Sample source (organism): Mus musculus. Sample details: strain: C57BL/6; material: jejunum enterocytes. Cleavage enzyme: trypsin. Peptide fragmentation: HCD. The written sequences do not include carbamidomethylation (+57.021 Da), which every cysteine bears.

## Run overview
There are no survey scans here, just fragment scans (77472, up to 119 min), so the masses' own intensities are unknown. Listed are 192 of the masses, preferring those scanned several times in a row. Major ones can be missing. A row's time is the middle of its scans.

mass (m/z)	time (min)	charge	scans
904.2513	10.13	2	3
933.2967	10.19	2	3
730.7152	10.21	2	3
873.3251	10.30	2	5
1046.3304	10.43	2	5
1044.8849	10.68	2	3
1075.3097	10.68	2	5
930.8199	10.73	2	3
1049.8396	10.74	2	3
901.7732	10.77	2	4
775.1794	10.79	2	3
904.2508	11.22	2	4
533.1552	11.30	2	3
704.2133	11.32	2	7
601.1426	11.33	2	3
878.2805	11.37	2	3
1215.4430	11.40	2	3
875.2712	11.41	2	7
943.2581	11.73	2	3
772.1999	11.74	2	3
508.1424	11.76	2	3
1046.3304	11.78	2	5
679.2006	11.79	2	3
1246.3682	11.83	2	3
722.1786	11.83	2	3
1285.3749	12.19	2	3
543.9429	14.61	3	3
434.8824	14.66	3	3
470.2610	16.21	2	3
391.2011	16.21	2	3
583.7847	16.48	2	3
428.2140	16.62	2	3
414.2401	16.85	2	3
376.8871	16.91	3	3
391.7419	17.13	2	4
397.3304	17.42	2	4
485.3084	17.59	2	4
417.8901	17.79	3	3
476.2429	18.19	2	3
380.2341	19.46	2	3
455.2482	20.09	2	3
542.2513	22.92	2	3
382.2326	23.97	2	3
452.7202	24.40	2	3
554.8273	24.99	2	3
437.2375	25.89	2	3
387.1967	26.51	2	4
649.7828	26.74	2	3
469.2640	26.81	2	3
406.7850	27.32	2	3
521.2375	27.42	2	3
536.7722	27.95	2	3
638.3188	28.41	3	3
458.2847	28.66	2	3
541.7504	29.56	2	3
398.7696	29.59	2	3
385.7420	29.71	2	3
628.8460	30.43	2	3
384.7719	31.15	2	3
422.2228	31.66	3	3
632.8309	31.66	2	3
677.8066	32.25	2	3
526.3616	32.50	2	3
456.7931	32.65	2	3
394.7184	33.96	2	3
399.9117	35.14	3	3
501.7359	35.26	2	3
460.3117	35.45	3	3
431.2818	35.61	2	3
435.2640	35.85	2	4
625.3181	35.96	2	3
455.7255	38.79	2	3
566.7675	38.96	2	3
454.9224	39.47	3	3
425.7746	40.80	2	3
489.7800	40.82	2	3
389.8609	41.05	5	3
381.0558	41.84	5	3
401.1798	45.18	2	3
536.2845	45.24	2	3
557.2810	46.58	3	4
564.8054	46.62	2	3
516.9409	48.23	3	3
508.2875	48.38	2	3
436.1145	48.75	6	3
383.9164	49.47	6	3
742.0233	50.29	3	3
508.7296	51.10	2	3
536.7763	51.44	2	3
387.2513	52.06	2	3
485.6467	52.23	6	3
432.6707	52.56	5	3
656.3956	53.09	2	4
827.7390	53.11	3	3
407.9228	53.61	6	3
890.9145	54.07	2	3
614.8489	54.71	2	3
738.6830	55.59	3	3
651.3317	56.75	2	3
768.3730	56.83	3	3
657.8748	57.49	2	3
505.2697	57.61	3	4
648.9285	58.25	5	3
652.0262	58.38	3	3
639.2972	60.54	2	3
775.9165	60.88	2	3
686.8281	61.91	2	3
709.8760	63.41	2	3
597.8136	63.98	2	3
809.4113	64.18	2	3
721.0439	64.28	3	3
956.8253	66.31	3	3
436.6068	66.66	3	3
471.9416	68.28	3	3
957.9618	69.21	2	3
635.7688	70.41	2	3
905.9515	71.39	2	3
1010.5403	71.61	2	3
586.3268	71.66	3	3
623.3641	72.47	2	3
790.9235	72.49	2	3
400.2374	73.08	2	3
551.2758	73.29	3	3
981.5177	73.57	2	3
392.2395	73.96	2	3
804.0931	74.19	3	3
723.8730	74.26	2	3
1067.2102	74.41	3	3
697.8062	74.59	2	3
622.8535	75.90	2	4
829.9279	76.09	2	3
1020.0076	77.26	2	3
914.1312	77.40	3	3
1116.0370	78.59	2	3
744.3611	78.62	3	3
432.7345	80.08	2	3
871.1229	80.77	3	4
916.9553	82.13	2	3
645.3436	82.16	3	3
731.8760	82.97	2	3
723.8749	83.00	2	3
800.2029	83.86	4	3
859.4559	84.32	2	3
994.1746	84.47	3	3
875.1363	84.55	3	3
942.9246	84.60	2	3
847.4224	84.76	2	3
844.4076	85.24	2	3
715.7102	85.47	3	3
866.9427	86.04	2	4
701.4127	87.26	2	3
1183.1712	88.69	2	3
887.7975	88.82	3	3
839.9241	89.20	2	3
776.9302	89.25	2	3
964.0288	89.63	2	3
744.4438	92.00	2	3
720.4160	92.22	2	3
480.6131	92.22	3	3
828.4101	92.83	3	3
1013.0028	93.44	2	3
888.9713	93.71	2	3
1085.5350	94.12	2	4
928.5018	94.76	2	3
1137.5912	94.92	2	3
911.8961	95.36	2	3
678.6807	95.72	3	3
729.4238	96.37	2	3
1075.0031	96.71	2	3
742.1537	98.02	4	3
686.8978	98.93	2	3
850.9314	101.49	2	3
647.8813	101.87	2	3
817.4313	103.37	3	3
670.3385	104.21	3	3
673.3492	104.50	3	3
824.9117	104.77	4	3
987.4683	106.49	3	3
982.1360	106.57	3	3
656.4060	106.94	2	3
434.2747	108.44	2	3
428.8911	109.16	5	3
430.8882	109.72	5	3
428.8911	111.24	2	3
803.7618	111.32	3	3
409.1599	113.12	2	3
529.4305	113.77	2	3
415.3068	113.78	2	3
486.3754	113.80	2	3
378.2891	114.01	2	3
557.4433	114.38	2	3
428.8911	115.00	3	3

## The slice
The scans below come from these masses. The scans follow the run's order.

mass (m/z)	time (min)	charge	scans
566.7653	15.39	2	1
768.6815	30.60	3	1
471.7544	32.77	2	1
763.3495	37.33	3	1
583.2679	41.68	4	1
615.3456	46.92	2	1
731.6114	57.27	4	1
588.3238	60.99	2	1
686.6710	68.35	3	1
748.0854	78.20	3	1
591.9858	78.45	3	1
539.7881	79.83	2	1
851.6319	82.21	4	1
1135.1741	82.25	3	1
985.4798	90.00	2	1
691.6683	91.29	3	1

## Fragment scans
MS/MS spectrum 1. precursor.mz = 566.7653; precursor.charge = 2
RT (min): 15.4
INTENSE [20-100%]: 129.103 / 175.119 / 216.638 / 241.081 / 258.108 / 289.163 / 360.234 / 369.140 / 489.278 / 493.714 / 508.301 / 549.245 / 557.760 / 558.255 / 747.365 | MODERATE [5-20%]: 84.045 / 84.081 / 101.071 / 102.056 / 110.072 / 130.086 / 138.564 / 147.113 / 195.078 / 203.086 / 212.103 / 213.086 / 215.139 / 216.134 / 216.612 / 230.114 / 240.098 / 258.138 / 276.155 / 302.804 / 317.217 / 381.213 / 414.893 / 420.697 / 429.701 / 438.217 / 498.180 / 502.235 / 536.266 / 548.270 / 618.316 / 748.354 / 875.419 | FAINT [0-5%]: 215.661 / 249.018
Top candidate: QEQEEEGRK
Match confidence: very high
Close rivals: none
Assigned peaks: 84.045 = imm(E-18); 84.081 = imm(K-17); 101.071 = a1; 102.056 = imm(E); 129.103 = y1-18; 130.086 = y1-17; 147.113 = y1; 230.114 = a2; 240.098 = b2-18; 241.081 = b2-17; 258.108 = b2; 360.234 = y3; 369.140 = b3-17; 429.701 = y7-17^2; 438.217 = y7^2; 489.278 = y4; 493.714 = b8^2; 498.180 = b4-17; 557.760 = prec-18^2; 558.255 = prec-17^2; 618.316 = y5; 747.365 = y6; 875.419 = y7

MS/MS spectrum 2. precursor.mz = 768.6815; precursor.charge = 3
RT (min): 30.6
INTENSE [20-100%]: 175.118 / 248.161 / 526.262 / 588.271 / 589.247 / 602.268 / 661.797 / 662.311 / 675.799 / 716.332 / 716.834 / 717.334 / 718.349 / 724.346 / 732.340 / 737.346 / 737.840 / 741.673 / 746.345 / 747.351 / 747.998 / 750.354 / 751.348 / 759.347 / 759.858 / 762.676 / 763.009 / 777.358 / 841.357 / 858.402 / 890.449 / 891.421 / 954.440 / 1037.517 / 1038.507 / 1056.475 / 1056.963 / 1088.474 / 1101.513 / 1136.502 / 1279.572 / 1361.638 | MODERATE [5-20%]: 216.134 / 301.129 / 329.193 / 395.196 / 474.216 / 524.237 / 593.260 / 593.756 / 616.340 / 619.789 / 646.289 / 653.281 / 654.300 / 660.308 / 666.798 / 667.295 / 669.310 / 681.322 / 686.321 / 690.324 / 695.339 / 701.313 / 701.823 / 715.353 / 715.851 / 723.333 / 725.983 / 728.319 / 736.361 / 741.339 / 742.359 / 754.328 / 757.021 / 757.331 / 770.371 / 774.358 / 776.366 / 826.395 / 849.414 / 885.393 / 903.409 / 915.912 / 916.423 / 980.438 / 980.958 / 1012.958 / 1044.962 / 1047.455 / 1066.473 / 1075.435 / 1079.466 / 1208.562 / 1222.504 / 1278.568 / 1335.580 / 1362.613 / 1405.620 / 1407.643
Top candidate: KSEEDGKEYHFISTEEM(+15.99)TK
Match confidence: very high
Close rivals: none
Assigned peaks: 216.134 = b2; 248.161 = y2; 395.196 = y3; 474.216 = b4; 524.237 = y4; 589.247 = b5; 593.260 = b10-18^2; 593.756 = b10-17^2; 602.268 = b10^2; 619.789 = y10^2; 653.281 = y5; 666.798 = b11-18^2; 667.295 = b11-17^2; 675.799 = b11^2; 701.313 = y11^2; 723.333 = b12-18^2; 725.983 = y18^3; 732.340 = b12^2; 747.351 = prec-64^3; 754.328 = y6; 757.331 = b7-17; 762.676 = prec-18^3; 763.009 = prec-17^3; 774.358 = b7; 777.358 = y7-64; 826.395 = b14^2; 841.357 = y7; 858.402 = y14^2; 885.393 = b8-18; 890.449 = y8-64; 903.409 = b8; 915.912 = y15^2; 954.440 = y8; 980.438 = y16^2; 1012.958 = y17-64^2; 1037.517 = y9-64; 1044.962 = y17^2; 1056.475 = y18-64^2; 1066.473 = b9; 1079.466 = b18^2; 1088.474 = y18^2; 1101.513 = y9

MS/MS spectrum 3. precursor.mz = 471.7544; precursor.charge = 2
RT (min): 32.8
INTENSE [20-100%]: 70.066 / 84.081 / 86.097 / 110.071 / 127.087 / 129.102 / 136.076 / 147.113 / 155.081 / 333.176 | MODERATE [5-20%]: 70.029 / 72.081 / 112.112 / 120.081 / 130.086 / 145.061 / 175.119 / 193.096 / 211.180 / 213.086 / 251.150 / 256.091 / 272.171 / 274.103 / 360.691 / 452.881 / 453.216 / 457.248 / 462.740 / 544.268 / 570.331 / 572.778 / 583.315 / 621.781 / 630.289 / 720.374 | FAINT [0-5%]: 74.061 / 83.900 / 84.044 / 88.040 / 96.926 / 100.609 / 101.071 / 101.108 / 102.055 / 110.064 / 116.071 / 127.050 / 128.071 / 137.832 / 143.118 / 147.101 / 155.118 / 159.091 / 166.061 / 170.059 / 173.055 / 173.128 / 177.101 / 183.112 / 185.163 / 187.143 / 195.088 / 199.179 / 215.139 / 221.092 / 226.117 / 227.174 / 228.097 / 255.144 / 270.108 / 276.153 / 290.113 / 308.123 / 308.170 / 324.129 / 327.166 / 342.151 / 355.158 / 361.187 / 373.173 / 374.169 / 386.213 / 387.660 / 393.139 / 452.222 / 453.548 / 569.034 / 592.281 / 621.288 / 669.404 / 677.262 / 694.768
Top candidate: DGTVLANPR
Match confidence: very high
Close rivals: none
Assigned peaks: 70.066 = imm(P); 72.081 = imm(V); 74.061 = imm(T); 86.097 = imm(L/I); 88.040 = a1; 145.061 = a2; 173.055 = b2; 175.119 = y1; 255.144 = y2-17; 256.091 = b3-18; 272.171 = y2; 274.103 = b3; 355.158 = b4-18; 373.173 = b4; 386.213 = y3; 457.248 = y4; 570.331 = y5; 669.404 = y6

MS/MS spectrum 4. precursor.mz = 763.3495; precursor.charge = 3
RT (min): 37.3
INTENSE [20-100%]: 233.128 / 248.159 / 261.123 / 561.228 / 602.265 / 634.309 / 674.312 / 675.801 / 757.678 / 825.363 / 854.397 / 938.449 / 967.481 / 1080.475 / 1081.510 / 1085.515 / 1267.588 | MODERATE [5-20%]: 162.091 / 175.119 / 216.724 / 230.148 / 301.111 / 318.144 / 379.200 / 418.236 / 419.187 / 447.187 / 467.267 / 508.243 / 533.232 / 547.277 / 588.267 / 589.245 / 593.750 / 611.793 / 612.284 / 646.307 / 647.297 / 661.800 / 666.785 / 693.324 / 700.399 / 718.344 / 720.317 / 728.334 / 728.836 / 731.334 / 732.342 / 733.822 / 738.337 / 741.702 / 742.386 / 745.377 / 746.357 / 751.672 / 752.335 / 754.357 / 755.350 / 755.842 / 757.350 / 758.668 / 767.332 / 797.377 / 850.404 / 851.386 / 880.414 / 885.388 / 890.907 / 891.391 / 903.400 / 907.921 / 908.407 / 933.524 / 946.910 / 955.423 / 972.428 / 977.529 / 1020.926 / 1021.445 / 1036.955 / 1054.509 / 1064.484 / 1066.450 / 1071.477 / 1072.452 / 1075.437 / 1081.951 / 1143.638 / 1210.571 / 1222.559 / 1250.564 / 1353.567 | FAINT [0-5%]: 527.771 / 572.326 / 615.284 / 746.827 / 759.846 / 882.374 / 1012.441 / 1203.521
Relative to scan 2, this peptide measures about 16.00 Da lighter. The peaks in common include that scan's b5, b8, b9, b10^2, b11^2, b12^2 and y2. Moved by the same mass, divided by the ion's charge: scan 2's b18^2 to 1071.477, y3 to 379.200, y4 to 508.243, y6 to 738.337, y7 to 825.363.
Top candidate: KSEEDGKEYHFISTEEMTK
Match confidence: very high
Close rivals: none
Assigned peaks: 230.148 = y2-18; 248.159 = y2; 379.200 = y3; 508.243 = y4; 589.245 = b5; 593.750 = b10-17^2; 602.265 = b10^2; 611.793 = y10^2; 666.785 = b11-18^2; 675.801 = b11^2; 693.324 = y11^2; 720.317 = y6-18; 732.342 = b12^2; 738.337 = y6; 757.350 = prec-18^3; 757.678 = prec-17^3; 767.332 = b13-17^2; 825.363 = y7; 850.404 = y14^2; 885.388 = b8-18; 890.907 = b15^2; 903.400 = b8; 907.921 = y15^2; 938.449 = y8; 946.910 = b16-17^2; 955.423 = b16^2; 972.428 = y16^2; 1012.441 = b17-17^2; 1036.955 = y17^2; 1066.450 = b9; 1071.477 = b18^2; 1080.475 = y18^2; 1085.515 = y9; 1203.521 = b10; 1222.559 = y10

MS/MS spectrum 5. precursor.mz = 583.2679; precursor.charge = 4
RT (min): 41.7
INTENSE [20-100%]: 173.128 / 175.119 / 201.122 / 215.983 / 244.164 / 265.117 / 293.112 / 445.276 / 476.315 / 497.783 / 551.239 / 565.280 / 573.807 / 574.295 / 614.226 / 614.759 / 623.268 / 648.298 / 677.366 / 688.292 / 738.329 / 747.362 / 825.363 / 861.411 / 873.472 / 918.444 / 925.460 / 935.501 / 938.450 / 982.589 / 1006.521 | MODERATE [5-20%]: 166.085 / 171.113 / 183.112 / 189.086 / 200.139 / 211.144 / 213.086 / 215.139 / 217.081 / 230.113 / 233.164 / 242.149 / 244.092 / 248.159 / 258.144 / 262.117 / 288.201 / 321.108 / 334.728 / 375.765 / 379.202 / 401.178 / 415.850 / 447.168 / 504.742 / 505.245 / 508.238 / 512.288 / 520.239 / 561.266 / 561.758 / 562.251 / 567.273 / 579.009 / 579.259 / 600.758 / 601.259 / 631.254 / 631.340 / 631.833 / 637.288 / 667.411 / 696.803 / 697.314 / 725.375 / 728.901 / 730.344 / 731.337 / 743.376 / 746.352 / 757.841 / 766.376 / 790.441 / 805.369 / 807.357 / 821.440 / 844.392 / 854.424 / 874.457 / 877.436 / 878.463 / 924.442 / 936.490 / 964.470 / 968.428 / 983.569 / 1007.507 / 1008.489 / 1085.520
Relative to scan 4, this peptide measures about 42.02 Da heavier. The peaks in common include that scan's y2, y3, y4, y6, y7, y8 and y9. Moved by the same mass, divided by the ion's charge: scan 4's b5 to 631.254, b10^2 to 623.268, b11^2 to 696.803.
Top candidate: (+42.01)-KSEEDGKEYHFISTEEMTK
Match confidence: high
Close rivals: none
Assigned peaks: 171.113 = b1; 248.159 = y2; 258.144 = b2; 379.202 = y3; 415.850 = b10^3; 447.168 = internal-STEE; 508.238 = y4; 567.273 = y14^3; 579.009 = prec-17^4; 579.259 = prec-17^4 iso1; 614.226 = b5-17; 614.759 = b10-17^2; 623.268 = b10^2; 631.254 = b5; 637.288 = y5; 688.292 = b6; 696.803 = b11^2; 738.329 = y6; 757.841 = y12^2; 807.357 = y7-18; 825.363 = y7; 938.450 = y8; 1085.520 = y9

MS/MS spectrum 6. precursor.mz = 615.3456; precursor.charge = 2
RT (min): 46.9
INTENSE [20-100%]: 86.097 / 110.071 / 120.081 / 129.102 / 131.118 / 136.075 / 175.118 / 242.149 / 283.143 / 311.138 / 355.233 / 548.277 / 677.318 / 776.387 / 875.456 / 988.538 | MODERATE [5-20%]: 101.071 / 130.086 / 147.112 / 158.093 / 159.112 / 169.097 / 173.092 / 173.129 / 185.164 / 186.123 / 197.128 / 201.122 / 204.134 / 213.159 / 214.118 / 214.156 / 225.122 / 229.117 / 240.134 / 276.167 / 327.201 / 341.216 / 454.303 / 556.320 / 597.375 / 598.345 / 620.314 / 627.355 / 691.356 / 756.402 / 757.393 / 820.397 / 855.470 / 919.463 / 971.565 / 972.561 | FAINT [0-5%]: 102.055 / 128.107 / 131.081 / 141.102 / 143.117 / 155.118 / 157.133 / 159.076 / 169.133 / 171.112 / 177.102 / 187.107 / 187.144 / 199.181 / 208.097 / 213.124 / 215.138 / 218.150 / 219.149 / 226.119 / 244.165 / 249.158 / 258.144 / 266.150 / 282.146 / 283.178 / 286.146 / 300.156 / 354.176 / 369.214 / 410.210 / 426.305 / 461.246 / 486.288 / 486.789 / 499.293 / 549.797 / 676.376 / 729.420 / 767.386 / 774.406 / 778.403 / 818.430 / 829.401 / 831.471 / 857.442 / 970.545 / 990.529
Top candidate: LQLVVESSAQR
Match confidence: very high
Close rivals: none
Assigned peaks: 86.097 = imm(L/I); 101.071 = imm(Q); 102.055 = imm(E); 131.081 = internal-SA-28; 158.093 = y1-17; 159.076 = internal-SA; 175.118 = y1; 185.164 = internal-LV-28; 201.122 = internal-VE-28; 213.159 = internal-LV; 214.156 = a2; 225.122 = b2-17; 229.117 = internal-VE; 242.149 = b2; 341.216 = internal-QLV; 355.233 = b3; 426.305 = a4; 454.303 = b4; 461.246 = y4; 548.277 = y5; 549.797 = y10-18^2; 677.318 = y6; 776.387 = y7; 857.442 = y8-18; 875.456 = y8; 988.538 = y9

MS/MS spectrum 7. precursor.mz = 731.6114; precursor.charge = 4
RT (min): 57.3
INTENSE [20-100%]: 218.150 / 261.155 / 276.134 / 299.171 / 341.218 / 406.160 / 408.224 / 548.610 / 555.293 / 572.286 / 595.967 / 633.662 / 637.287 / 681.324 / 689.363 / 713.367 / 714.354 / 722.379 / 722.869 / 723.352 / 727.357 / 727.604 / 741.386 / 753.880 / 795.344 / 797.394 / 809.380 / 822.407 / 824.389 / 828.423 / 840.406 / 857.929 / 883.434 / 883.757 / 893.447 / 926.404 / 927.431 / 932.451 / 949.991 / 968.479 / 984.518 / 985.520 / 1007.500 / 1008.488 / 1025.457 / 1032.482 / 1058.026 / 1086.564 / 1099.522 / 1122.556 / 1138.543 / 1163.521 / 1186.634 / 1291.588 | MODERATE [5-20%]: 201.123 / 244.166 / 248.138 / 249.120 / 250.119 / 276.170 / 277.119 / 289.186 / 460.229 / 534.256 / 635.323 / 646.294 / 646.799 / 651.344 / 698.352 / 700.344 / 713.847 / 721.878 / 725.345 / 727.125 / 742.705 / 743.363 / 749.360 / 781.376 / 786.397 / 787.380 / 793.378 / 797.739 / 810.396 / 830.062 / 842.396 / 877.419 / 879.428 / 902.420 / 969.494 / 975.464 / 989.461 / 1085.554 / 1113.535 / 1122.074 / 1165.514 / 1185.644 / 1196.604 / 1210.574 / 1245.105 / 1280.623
Top candidate: KFEEFQTDLAAHEERVNEVSQFAAK
Match confidence: very high
Close rivals: none
Assigned peaks: 201.123 = y2-17; 218.150 = y2; 276.170 = b2; 289.186 = y3; 406.160 = internal-FEE; 534.256 = b4; 548.610 = y14^3; 572.286 = y15^3; 595.967 = y16^3; 633.662 = y17^3; 651.344 = y6; 681.324 = b5; 689.363 = y12^2; 700.344 = b12-18^2; 725.345 = b18^3; 727.357 = prec-17^4; 727.604 = prec-17^4 iso1; 753.880 = y13^2; 787.380 = b20^3; 797.394 = y21^3; 809.380 = b6; 822.407 = y14^2; 830.062 = b21^3; 840.406 = y22^3; 857.929 = y15^2; 883.434 = y23^3; 893.447 = y16^2; 932.451 = y24^3; 949.991 = y17^2; 1007.500 = y18^2; 1025.457 = b8; 1058.026 = y19^2; 1113.535 = y20-17^2; 1138.543 = b9; 1280.623 = b11

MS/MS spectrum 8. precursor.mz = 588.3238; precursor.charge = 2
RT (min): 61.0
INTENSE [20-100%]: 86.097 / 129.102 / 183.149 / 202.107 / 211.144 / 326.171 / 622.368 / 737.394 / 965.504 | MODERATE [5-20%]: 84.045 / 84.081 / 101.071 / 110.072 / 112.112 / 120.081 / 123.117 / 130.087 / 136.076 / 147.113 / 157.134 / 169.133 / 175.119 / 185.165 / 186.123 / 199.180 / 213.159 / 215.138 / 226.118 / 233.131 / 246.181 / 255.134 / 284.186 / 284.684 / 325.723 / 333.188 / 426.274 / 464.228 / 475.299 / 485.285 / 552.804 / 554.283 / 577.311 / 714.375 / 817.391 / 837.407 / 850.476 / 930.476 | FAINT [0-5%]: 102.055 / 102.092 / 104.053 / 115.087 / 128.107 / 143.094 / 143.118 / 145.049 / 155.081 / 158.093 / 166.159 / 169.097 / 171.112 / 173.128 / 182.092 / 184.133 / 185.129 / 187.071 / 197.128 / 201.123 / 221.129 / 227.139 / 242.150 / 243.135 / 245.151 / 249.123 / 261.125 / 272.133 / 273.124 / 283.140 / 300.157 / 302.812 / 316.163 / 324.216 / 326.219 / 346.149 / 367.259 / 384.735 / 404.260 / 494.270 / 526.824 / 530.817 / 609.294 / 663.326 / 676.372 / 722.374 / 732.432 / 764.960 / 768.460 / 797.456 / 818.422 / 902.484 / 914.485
Top candidate: (+26.02)-ALDIDFATRK
Match confidence: moderate
Close rivals: none
Assigned peaks: 84.081 = imm(K-17); 86.097 = imm(L/I); 120.081 = imm(F); 129.102 = y1-18; 130.087 = y1-17; 147.113 = y1; 183.149 = a2; 211.144 = b2; 326.171 = b3; 404.260 = y3; 475.299 = y4; 554.283 = b5; 622.368 = y5; 737.394 = y6; 850.476 = y7; 965.504 = y8

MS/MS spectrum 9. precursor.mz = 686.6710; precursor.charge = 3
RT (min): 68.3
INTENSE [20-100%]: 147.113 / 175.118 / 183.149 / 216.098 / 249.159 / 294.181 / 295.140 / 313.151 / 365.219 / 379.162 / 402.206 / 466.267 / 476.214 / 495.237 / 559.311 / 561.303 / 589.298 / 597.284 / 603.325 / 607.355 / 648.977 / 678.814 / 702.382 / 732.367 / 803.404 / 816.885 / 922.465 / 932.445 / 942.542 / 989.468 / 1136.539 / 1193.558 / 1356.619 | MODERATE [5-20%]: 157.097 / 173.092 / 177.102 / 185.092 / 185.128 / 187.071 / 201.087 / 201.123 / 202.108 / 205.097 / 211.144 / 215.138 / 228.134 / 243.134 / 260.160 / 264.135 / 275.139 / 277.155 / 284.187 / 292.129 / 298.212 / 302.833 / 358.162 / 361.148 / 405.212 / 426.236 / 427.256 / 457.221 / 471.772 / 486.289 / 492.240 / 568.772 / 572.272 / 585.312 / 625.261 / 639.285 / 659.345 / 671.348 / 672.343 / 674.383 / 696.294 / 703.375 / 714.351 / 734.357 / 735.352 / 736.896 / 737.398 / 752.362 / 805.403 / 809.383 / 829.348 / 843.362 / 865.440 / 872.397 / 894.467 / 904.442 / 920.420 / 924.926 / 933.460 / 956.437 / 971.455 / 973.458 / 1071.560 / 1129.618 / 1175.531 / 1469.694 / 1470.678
Top candidate: LPSQYLYGFGEAEHTAFK
Match confidence: very high
Close rivals: none
Assigned peaks: 147.113 = y1; 157.097 = internal-PS-28; 173.092 = internal-TA; 177.102 = internal-GF-28; 183.149 = a2; 185.092 = internal-PS; 187.071 = internal-GE; 201.087 = internal-EA; 205.097 = internal-GF; 211.144 = b2; 216.098 = internal-SQ; 264.135 = internal-QY-28; 277.155 = y2-17; 292.129 = internal-QY; 294.181 = y2; 295.140 = internal-PSQ-18; 313.151 = internal-PSQ; 361.148 = internal-SQY-18; 365.219 = y3; 379.162 = internal-SQY; 402.206 = y7^2; 405.212 = internal-QYL; 426.236 = b4; 457.221 = internal-HTAF; 466.267 = y4; 476.214 = internal-PSQY; 495.237 = y9^2; 561.303 = a5; 568.772 = y10^2; 572.272 = b5-17; 585.312 = y5-18; 589.298 = b5; 597.284 = y11^2; 603.325 = y5; 648.977 = y17^3; 674.383 = a6; 678.814 = y12^2; 702.382 = b6; 714.351 = y6-18; 732.367 = y6; 735.352 = y13^2; 752.362 = internal-PSQYLY; 803.404 = y7; 816.885 = y14^2; 865.440 = b7; 872.397 = y15-17^2; 894.467 = a8; 922.465 = b8; 932.445 = y8; 971.455 = y9-18; 989.468 = y9; 1136.539 = y10; 1193.558 = y11; 1356.619 = y12; 1469.694 = y13

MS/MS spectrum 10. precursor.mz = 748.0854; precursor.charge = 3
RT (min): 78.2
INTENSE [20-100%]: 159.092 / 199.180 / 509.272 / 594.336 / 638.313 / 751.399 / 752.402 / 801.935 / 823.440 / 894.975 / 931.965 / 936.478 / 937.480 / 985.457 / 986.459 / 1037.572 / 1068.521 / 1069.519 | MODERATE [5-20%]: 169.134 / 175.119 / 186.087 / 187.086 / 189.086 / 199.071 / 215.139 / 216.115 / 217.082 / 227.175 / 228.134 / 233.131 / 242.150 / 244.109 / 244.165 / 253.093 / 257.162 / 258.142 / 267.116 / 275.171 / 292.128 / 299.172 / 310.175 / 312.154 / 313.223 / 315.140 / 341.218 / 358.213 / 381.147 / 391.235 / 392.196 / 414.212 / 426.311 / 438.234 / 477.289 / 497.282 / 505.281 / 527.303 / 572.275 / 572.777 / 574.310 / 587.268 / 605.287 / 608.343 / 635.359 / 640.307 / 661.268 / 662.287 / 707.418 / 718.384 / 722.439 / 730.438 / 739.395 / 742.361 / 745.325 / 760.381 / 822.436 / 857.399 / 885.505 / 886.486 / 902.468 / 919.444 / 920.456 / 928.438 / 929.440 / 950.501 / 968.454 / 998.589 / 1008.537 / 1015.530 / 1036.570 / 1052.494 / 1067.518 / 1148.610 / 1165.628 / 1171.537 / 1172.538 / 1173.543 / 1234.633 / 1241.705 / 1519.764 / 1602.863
Top candidate: ILGGLWPTYSGVLYKPPPQR
Match confidence: very high
Close rivals: none
Assigned peaks: 159.092 = imm(W); 175.119 = y1; 199.180 = a2; 227.175 = b2; 228.134 = internal-LGG; 313.223 = a4; 341.218 = b4; 414.212 = internal-GGLW; 497.282 = y4; 594.336 = y5; 801.935 = y14^2; 894.975 = y15^2; 1008.537 = y18^2; 1241.705 = y11; 1602.863 = y14

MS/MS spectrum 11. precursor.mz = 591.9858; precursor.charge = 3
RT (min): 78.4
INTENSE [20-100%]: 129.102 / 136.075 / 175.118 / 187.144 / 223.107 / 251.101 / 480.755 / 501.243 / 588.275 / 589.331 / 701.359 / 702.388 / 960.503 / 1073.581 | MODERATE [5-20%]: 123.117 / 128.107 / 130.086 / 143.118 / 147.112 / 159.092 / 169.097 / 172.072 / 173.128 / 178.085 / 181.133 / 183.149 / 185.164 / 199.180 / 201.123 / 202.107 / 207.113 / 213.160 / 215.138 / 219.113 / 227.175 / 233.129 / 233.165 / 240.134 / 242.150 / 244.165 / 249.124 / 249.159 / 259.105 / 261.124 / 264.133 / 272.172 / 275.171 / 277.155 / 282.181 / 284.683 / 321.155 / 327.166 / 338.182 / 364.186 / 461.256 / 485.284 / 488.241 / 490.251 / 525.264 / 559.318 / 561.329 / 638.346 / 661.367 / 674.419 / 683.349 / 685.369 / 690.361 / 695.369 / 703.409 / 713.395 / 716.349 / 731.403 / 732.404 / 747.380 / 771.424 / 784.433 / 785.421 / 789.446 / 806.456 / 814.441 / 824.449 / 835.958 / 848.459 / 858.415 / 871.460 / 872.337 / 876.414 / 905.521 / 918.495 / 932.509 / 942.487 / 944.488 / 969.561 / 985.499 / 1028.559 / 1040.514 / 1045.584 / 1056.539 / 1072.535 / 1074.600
Top candidate: RWFVLSNGLLSYYR
Match confidence: very high
Close rivals: none
Assigned peaks: 136.075 = imm(Y); 159.092 = imm(W); 175.118 = y1; 321.155 = y2-17; 338.182 = y2; 364.186 = internal-LSY; 480.755 = b8^2; 490.251 = b3; 501.243 = y3; 561.329 = a4; 588.275 = y4; 589.331 = b4; 683.349 = y5-18; 685.369 = b5-17; 701.359 = y5; 771.424 = b6-18; 789.446 = b6; 814.441 = y6; 871.460 = y7; 932.509 = a8; 942.487 = b8-18; 960.503 = b8; 985.499 = y8; 1045.584 = a9; 1072.535 = y9; 1073.581 = b9

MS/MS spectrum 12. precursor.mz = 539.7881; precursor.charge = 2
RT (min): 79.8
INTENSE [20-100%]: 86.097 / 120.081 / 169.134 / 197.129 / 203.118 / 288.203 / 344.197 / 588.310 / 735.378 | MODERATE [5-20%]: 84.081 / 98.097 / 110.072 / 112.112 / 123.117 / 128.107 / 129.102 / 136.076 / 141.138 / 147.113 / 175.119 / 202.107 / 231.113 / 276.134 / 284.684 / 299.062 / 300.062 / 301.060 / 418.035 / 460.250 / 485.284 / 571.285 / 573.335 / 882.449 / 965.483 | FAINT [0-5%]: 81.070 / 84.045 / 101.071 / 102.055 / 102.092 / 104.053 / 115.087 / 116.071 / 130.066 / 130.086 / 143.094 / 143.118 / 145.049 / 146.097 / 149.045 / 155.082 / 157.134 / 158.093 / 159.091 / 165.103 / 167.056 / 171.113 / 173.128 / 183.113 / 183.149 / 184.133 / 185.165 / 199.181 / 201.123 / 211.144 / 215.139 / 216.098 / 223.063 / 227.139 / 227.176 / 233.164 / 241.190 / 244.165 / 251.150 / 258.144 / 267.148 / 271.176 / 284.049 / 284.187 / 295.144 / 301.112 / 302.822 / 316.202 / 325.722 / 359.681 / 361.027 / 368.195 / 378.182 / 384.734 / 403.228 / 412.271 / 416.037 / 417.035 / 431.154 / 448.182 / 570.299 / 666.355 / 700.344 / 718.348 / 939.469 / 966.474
Top candidate: (+26.02)-IGFFQGDIR
Match confidence: high
Close rivals: none
Assigned peaks: 84.045 = imm(Q-17); 86.097 = imm(L/I); 101.071 = imm(Q); 112.112 = a1; 120.081 = imm(F); 158.093 = y1-17; 169.134 = a2; 175.119 = y1; 197.129 = b2; 267.148 = internal-FF-28; 271.176 = y2-17; 276.134 = internal-FQ; 288.203 = y2; 295.144 = internal-FF; 301.112 = internal-QGD; 316.202 = a3; 344.197 = b3; 359.681 = y6-17^2; 368.195 = y6^2; 403.228 = y3; 448.182 = internal-FQGD; 460.250 = y4; 570.299 = y5-18; 571.285 = y5-17; 588.310 = y5; 718.348 = y6-17; 735.378 = y6; 882.449 = y7; 939.469 = y8

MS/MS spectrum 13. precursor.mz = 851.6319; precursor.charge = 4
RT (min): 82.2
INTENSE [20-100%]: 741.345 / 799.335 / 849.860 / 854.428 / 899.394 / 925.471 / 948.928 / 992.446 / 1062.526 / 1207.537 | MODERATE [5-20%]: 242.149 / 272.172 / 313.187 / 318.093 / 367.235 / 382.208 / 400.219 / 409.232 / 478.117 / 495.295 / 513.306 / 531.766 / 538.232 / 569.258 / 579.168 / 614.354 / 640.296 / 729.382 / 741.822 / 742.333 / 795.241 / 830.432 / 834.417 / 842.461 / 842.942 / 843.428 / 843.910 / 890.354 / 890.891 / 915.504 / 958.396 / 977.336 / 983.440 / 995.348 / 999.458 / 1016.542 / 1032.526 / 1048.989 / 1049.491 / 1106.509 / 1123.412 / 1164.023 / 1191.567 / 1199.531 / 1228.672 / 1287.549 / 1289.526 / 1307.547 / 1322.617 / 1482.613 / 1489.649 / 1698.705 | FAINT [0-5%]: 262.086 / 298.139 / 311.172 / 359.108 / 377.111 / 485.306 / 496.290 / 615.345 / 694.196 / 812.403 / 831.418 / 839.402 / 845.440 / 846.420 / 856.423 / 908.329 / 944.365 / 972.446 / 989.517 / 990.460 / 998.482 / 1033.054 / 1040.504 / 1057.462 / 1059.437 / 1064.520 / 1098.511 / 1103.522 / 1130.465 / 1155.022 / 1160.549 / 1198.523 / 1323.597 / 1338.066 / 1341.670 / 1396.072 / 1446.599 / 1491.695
Top candidate: AIQSLTDTCSDDLSVVTDCMEHALTACHPR
Match confidence: very high
Close rivals: none
Assigned peaks: 242.149 = internal-IQ; 262.086 = internal-TC; 272.172 = y2; 313.187 = b3; 318.093 = internal-SDD; 377.111 = internal-DTC; 382.208 = b4-18; 400.219 = b4; 409.232 = y3; 485.306 = a5; 495.295 = b5-18; 513.306 = b5; 531.766 = y9^2; 569.258 = y4; 614.354 = b6; 640.296 = y5; 729.382 = b7; 741.345 = y6; 741.822 = y12^2; 799.335 = y13^2; 812.403 = b8-18; 830.432 = b8; 849.860 = y14^2; 854.428 = y7; 890.891 = y15-17^2; 899.394 = y15^2; 925.471 = y8; 948.928 = y16^2; 972.446 = b9-18; 983.440 = y17-18^2; 990.460 = b9; 992.446 = y17^2; 1048.989 = y18^2; 1049.491 = y18^2 iso1; 1062.526 = y9; 1106.509 = y19^2; 1155.022 = y20-18^2; 1164.023 = y20^2; 1191.567 = y10; 1198.523 = y21-18^2; 1207.537 = y21^2; 1287.549 = y22^2; 1289.526 = b12-18; 1307.547 = b12; 1322.617 = y11; 1338.066 = y23^2; 1482.613 = y12; 1489.649 = b14-18; 1698.705 = y14

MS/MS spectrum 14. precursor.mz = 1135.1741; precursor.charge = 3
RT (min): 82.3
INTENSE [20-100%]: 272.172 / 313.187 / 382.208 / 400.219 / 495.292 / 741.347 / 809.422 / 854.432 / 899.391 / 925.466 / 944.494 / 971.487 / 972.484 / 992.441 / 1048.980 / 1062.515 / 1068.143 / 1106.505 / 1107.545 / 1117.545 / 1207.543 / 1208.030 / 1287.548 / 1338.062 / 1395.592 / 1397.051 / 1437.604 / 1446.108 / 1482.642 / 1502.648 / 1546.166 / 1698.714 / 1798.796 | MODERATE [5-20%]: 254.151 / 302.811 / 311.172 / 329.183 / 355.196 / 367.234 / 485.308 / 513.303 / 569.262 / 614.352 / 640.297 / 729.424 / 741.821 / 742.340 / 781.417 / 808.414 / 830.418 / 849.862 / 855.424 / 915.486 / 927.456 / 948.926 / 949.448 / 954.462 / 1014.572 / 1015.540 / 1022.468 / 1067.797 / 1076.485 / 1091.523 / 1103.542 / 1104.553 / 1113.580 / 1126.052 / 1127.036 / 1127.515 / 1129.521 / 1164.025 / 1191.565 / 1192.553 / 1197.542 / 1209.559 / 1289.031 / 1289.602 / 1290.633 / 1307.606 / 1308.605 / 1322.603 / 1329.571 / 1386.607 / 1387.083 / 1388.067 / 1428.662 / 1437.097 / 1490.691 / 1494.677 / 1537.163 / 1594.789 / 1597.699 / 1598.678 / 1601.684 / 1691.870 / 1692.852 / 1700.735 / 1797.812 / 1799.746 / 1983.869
Same neutral mass as scan 13, in a different charge state and at about the same time. Shared peaks include that scan's y16^2, y17^2, y18^2, y19^2, y20^2, y21^2, y22^2 and y23^2.
Top candidate: AIQSLTDTCSDDLSVVTDCMEHALTACHPR
Match confidence: very high
Close rivals: none
Assigned peaks: 272.172 = y2; 311.172 = internal-IQS-18; 313.187 = b3; 329.183 = internal-IQS; 382.208 = b4-18; 400.219 = b4; 485.308 = a5; 495.292 = b5-18; 513.303 = b5; 569.262 = y4; 614.352 = b6; 640.297 = y5; 741.347 = y6; 741.821 = y12^2; 830.418 = b8; 849.862 = y14^2; 854.432 = y7; 899.391 = y15^2; 925.466 = y8; 948.926 = y16^2; 992.441 = y17^2; 1048.980 = y18^2; 1062.515 = y9; 1106.505 = y19^2; 1164.025 = y20^2; 1191.565 = y10; 1207.543 = y21^2; 1287.548 = y22^2; 1322.603 = y11; 1329.571 = y23-17^2; 1338.062 = y23^2; 1387.083 = y24-17^2; 1395.592 = y24^2; 1437.097 = y25-18^2; 1437.604 = y25-17^2; 1446.108 = y25^2; 1482.642 = y12; 1502.648 = y26^2; 1537.163 = y27-18^2; 1546.166 = y27^2; 1601.684 = y28-17^2; 1698.714 = y14; 1797.812 = y15; 1983.869 = y17

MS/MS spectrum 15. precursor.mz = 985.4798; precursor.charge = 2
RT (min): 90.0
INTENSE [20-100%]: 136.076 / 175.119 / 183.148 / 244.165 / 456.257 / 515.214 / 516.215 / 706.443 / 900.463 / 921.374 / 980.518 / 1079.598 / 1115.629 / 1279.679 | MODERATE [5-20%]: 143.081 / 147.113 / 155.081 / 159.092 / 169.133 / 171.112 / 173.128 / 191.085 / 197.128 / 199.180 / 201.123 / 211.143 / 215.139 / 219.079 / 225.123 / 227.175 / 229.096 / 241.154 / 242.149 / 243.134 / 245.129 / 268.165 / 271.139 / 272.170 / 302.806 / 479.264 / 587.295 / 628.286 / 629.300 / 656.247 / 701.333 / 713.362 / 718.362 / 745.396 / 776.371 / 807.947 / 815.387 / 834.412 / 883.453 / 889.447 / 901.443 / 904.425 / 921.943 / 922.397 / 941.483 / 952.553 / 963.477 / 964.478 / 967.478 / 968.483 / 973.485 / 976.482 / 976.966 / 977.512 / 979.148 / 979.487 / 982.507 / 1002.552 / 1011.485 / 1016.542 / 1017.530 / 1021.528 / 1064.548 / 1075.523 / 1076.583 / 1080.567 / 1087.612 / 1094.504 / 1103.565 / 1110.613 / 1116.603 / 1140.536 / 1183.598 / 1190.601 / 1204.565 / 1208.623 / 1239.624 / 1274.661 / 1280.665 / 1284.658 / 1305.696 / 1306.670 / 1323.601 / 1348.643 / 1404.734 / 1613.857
Top candidate: SMMNGGLAEVPGLSFNFAK
Match confidence: very high
Close rivals: none
Assigned peaks: 147.113 = y1; 191.085 = a2; 201.123 = y2-17; 219.079 = b2; 242.149 = internal-GLA; 268.165 = internal-PGL; 479.264 = y4; 713.362 = y6; 745.396 = y15-17^2; 883.453 = y8; 963.477 = y9-17; 964.478 = y9-17 iso1; 976.482 = prec-18^2; 976.966 = prec-17^2; 980.518 = y9; 1079.598 = y10; 1190.601 = y11-18; 1208.623 = y11; 1279.679 = y12

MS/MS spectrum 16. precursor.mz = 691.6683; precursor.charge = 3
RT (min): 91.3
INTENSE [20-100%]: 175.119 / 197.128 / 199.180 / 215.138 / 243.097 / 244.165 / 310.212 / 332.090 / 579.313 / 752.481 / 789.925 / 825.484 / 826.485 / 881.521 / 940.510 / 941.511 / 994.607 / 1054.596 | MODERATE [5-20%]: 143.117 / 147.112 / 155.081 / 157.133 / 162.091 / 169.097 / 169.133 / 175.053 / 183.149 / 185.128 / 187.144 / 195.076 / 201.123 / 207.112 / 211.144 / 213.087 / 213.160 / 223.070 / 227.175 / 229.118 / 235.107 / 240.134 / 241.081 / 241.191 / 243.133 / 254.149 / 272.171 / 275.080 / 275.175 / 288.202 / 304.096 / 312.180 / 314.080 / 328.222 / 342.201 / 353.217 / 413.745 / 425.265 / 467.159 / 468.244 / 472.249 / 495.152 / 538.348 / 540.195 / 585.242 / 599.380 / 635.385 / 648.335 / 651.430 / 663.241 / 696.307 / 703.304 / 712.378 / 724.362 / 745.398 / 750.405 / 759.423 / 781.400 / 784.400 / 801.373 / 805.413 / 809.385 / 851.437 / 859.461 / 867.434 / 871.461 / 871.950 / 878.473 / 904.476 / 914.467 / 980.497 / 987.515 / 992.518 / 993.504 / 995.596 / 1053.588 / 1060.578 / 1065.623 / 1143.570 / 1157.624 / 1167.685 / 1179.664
Top candidate: (+42.01)-CEYPAACNALETLLIHR
Match confidence: high
Close rivals: none
Assigned peaks: 175.053 = a1; 175.119 = y1; 240.134 = internal-PAA; 304.096 = a2; 310.212 = internal-TLL-18; 312.180 = y2; 314.080 = b2-18; 328.222 = internal-TLL; 332.090 = b2; 425.265 = y3; 467.159 = a3; 495.152 = b3; 538.348 = y4; 585.242 = internal-PAACNA; 651.430 = y5; 663.241 = b5; 752.481 = y6; 781.400 = y14-17^2; 789.925 = y14^2; 871.461 = y15^2; 881.521 = y7; 994.607 = y8; 1065.623 = y9; 1179.664 = y10

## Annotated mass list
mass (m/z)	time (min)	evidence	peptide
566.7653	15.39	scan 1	QEQEEEGRK
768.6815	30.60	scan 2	KSEEDGKEYHFISTEEM(+15.99)TK
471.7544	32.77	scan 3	DGTVLANPR
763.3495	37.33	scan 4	KSEEDGKEYHFISTEEMTK
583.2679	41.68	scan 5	(+42.01)-KSEEDGKEYHFISTEEMTK
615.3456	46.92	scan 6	LQLVVESSAQR
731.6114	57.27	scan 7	KFEEFQTDLAAHEERVNEVSQFAAK
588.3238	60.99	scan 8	(+26.02)-ALDIDFATRK (uncertain)
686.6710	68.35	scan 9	LPSQYLYGFGEAEHTAFK
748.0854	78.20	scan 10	ILGGLWPTYSGVLYKPPPQR
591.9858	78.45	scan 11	RWFVLSNGLLSYYR
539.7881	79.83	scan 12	(+26.02)-IGFFQGDIR
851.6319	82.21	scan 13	AIQSLTDTCSDDLSVVTDCMEHALTACHPR
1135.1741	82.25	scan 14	AIQSLTDTCSDDLSVVTDCMEHALTACHPR
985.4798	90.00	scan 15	SMMNGGLAEVPGLSFNFAK
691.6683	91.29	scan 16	(+42.01)-CEYPAACNALETLLIHR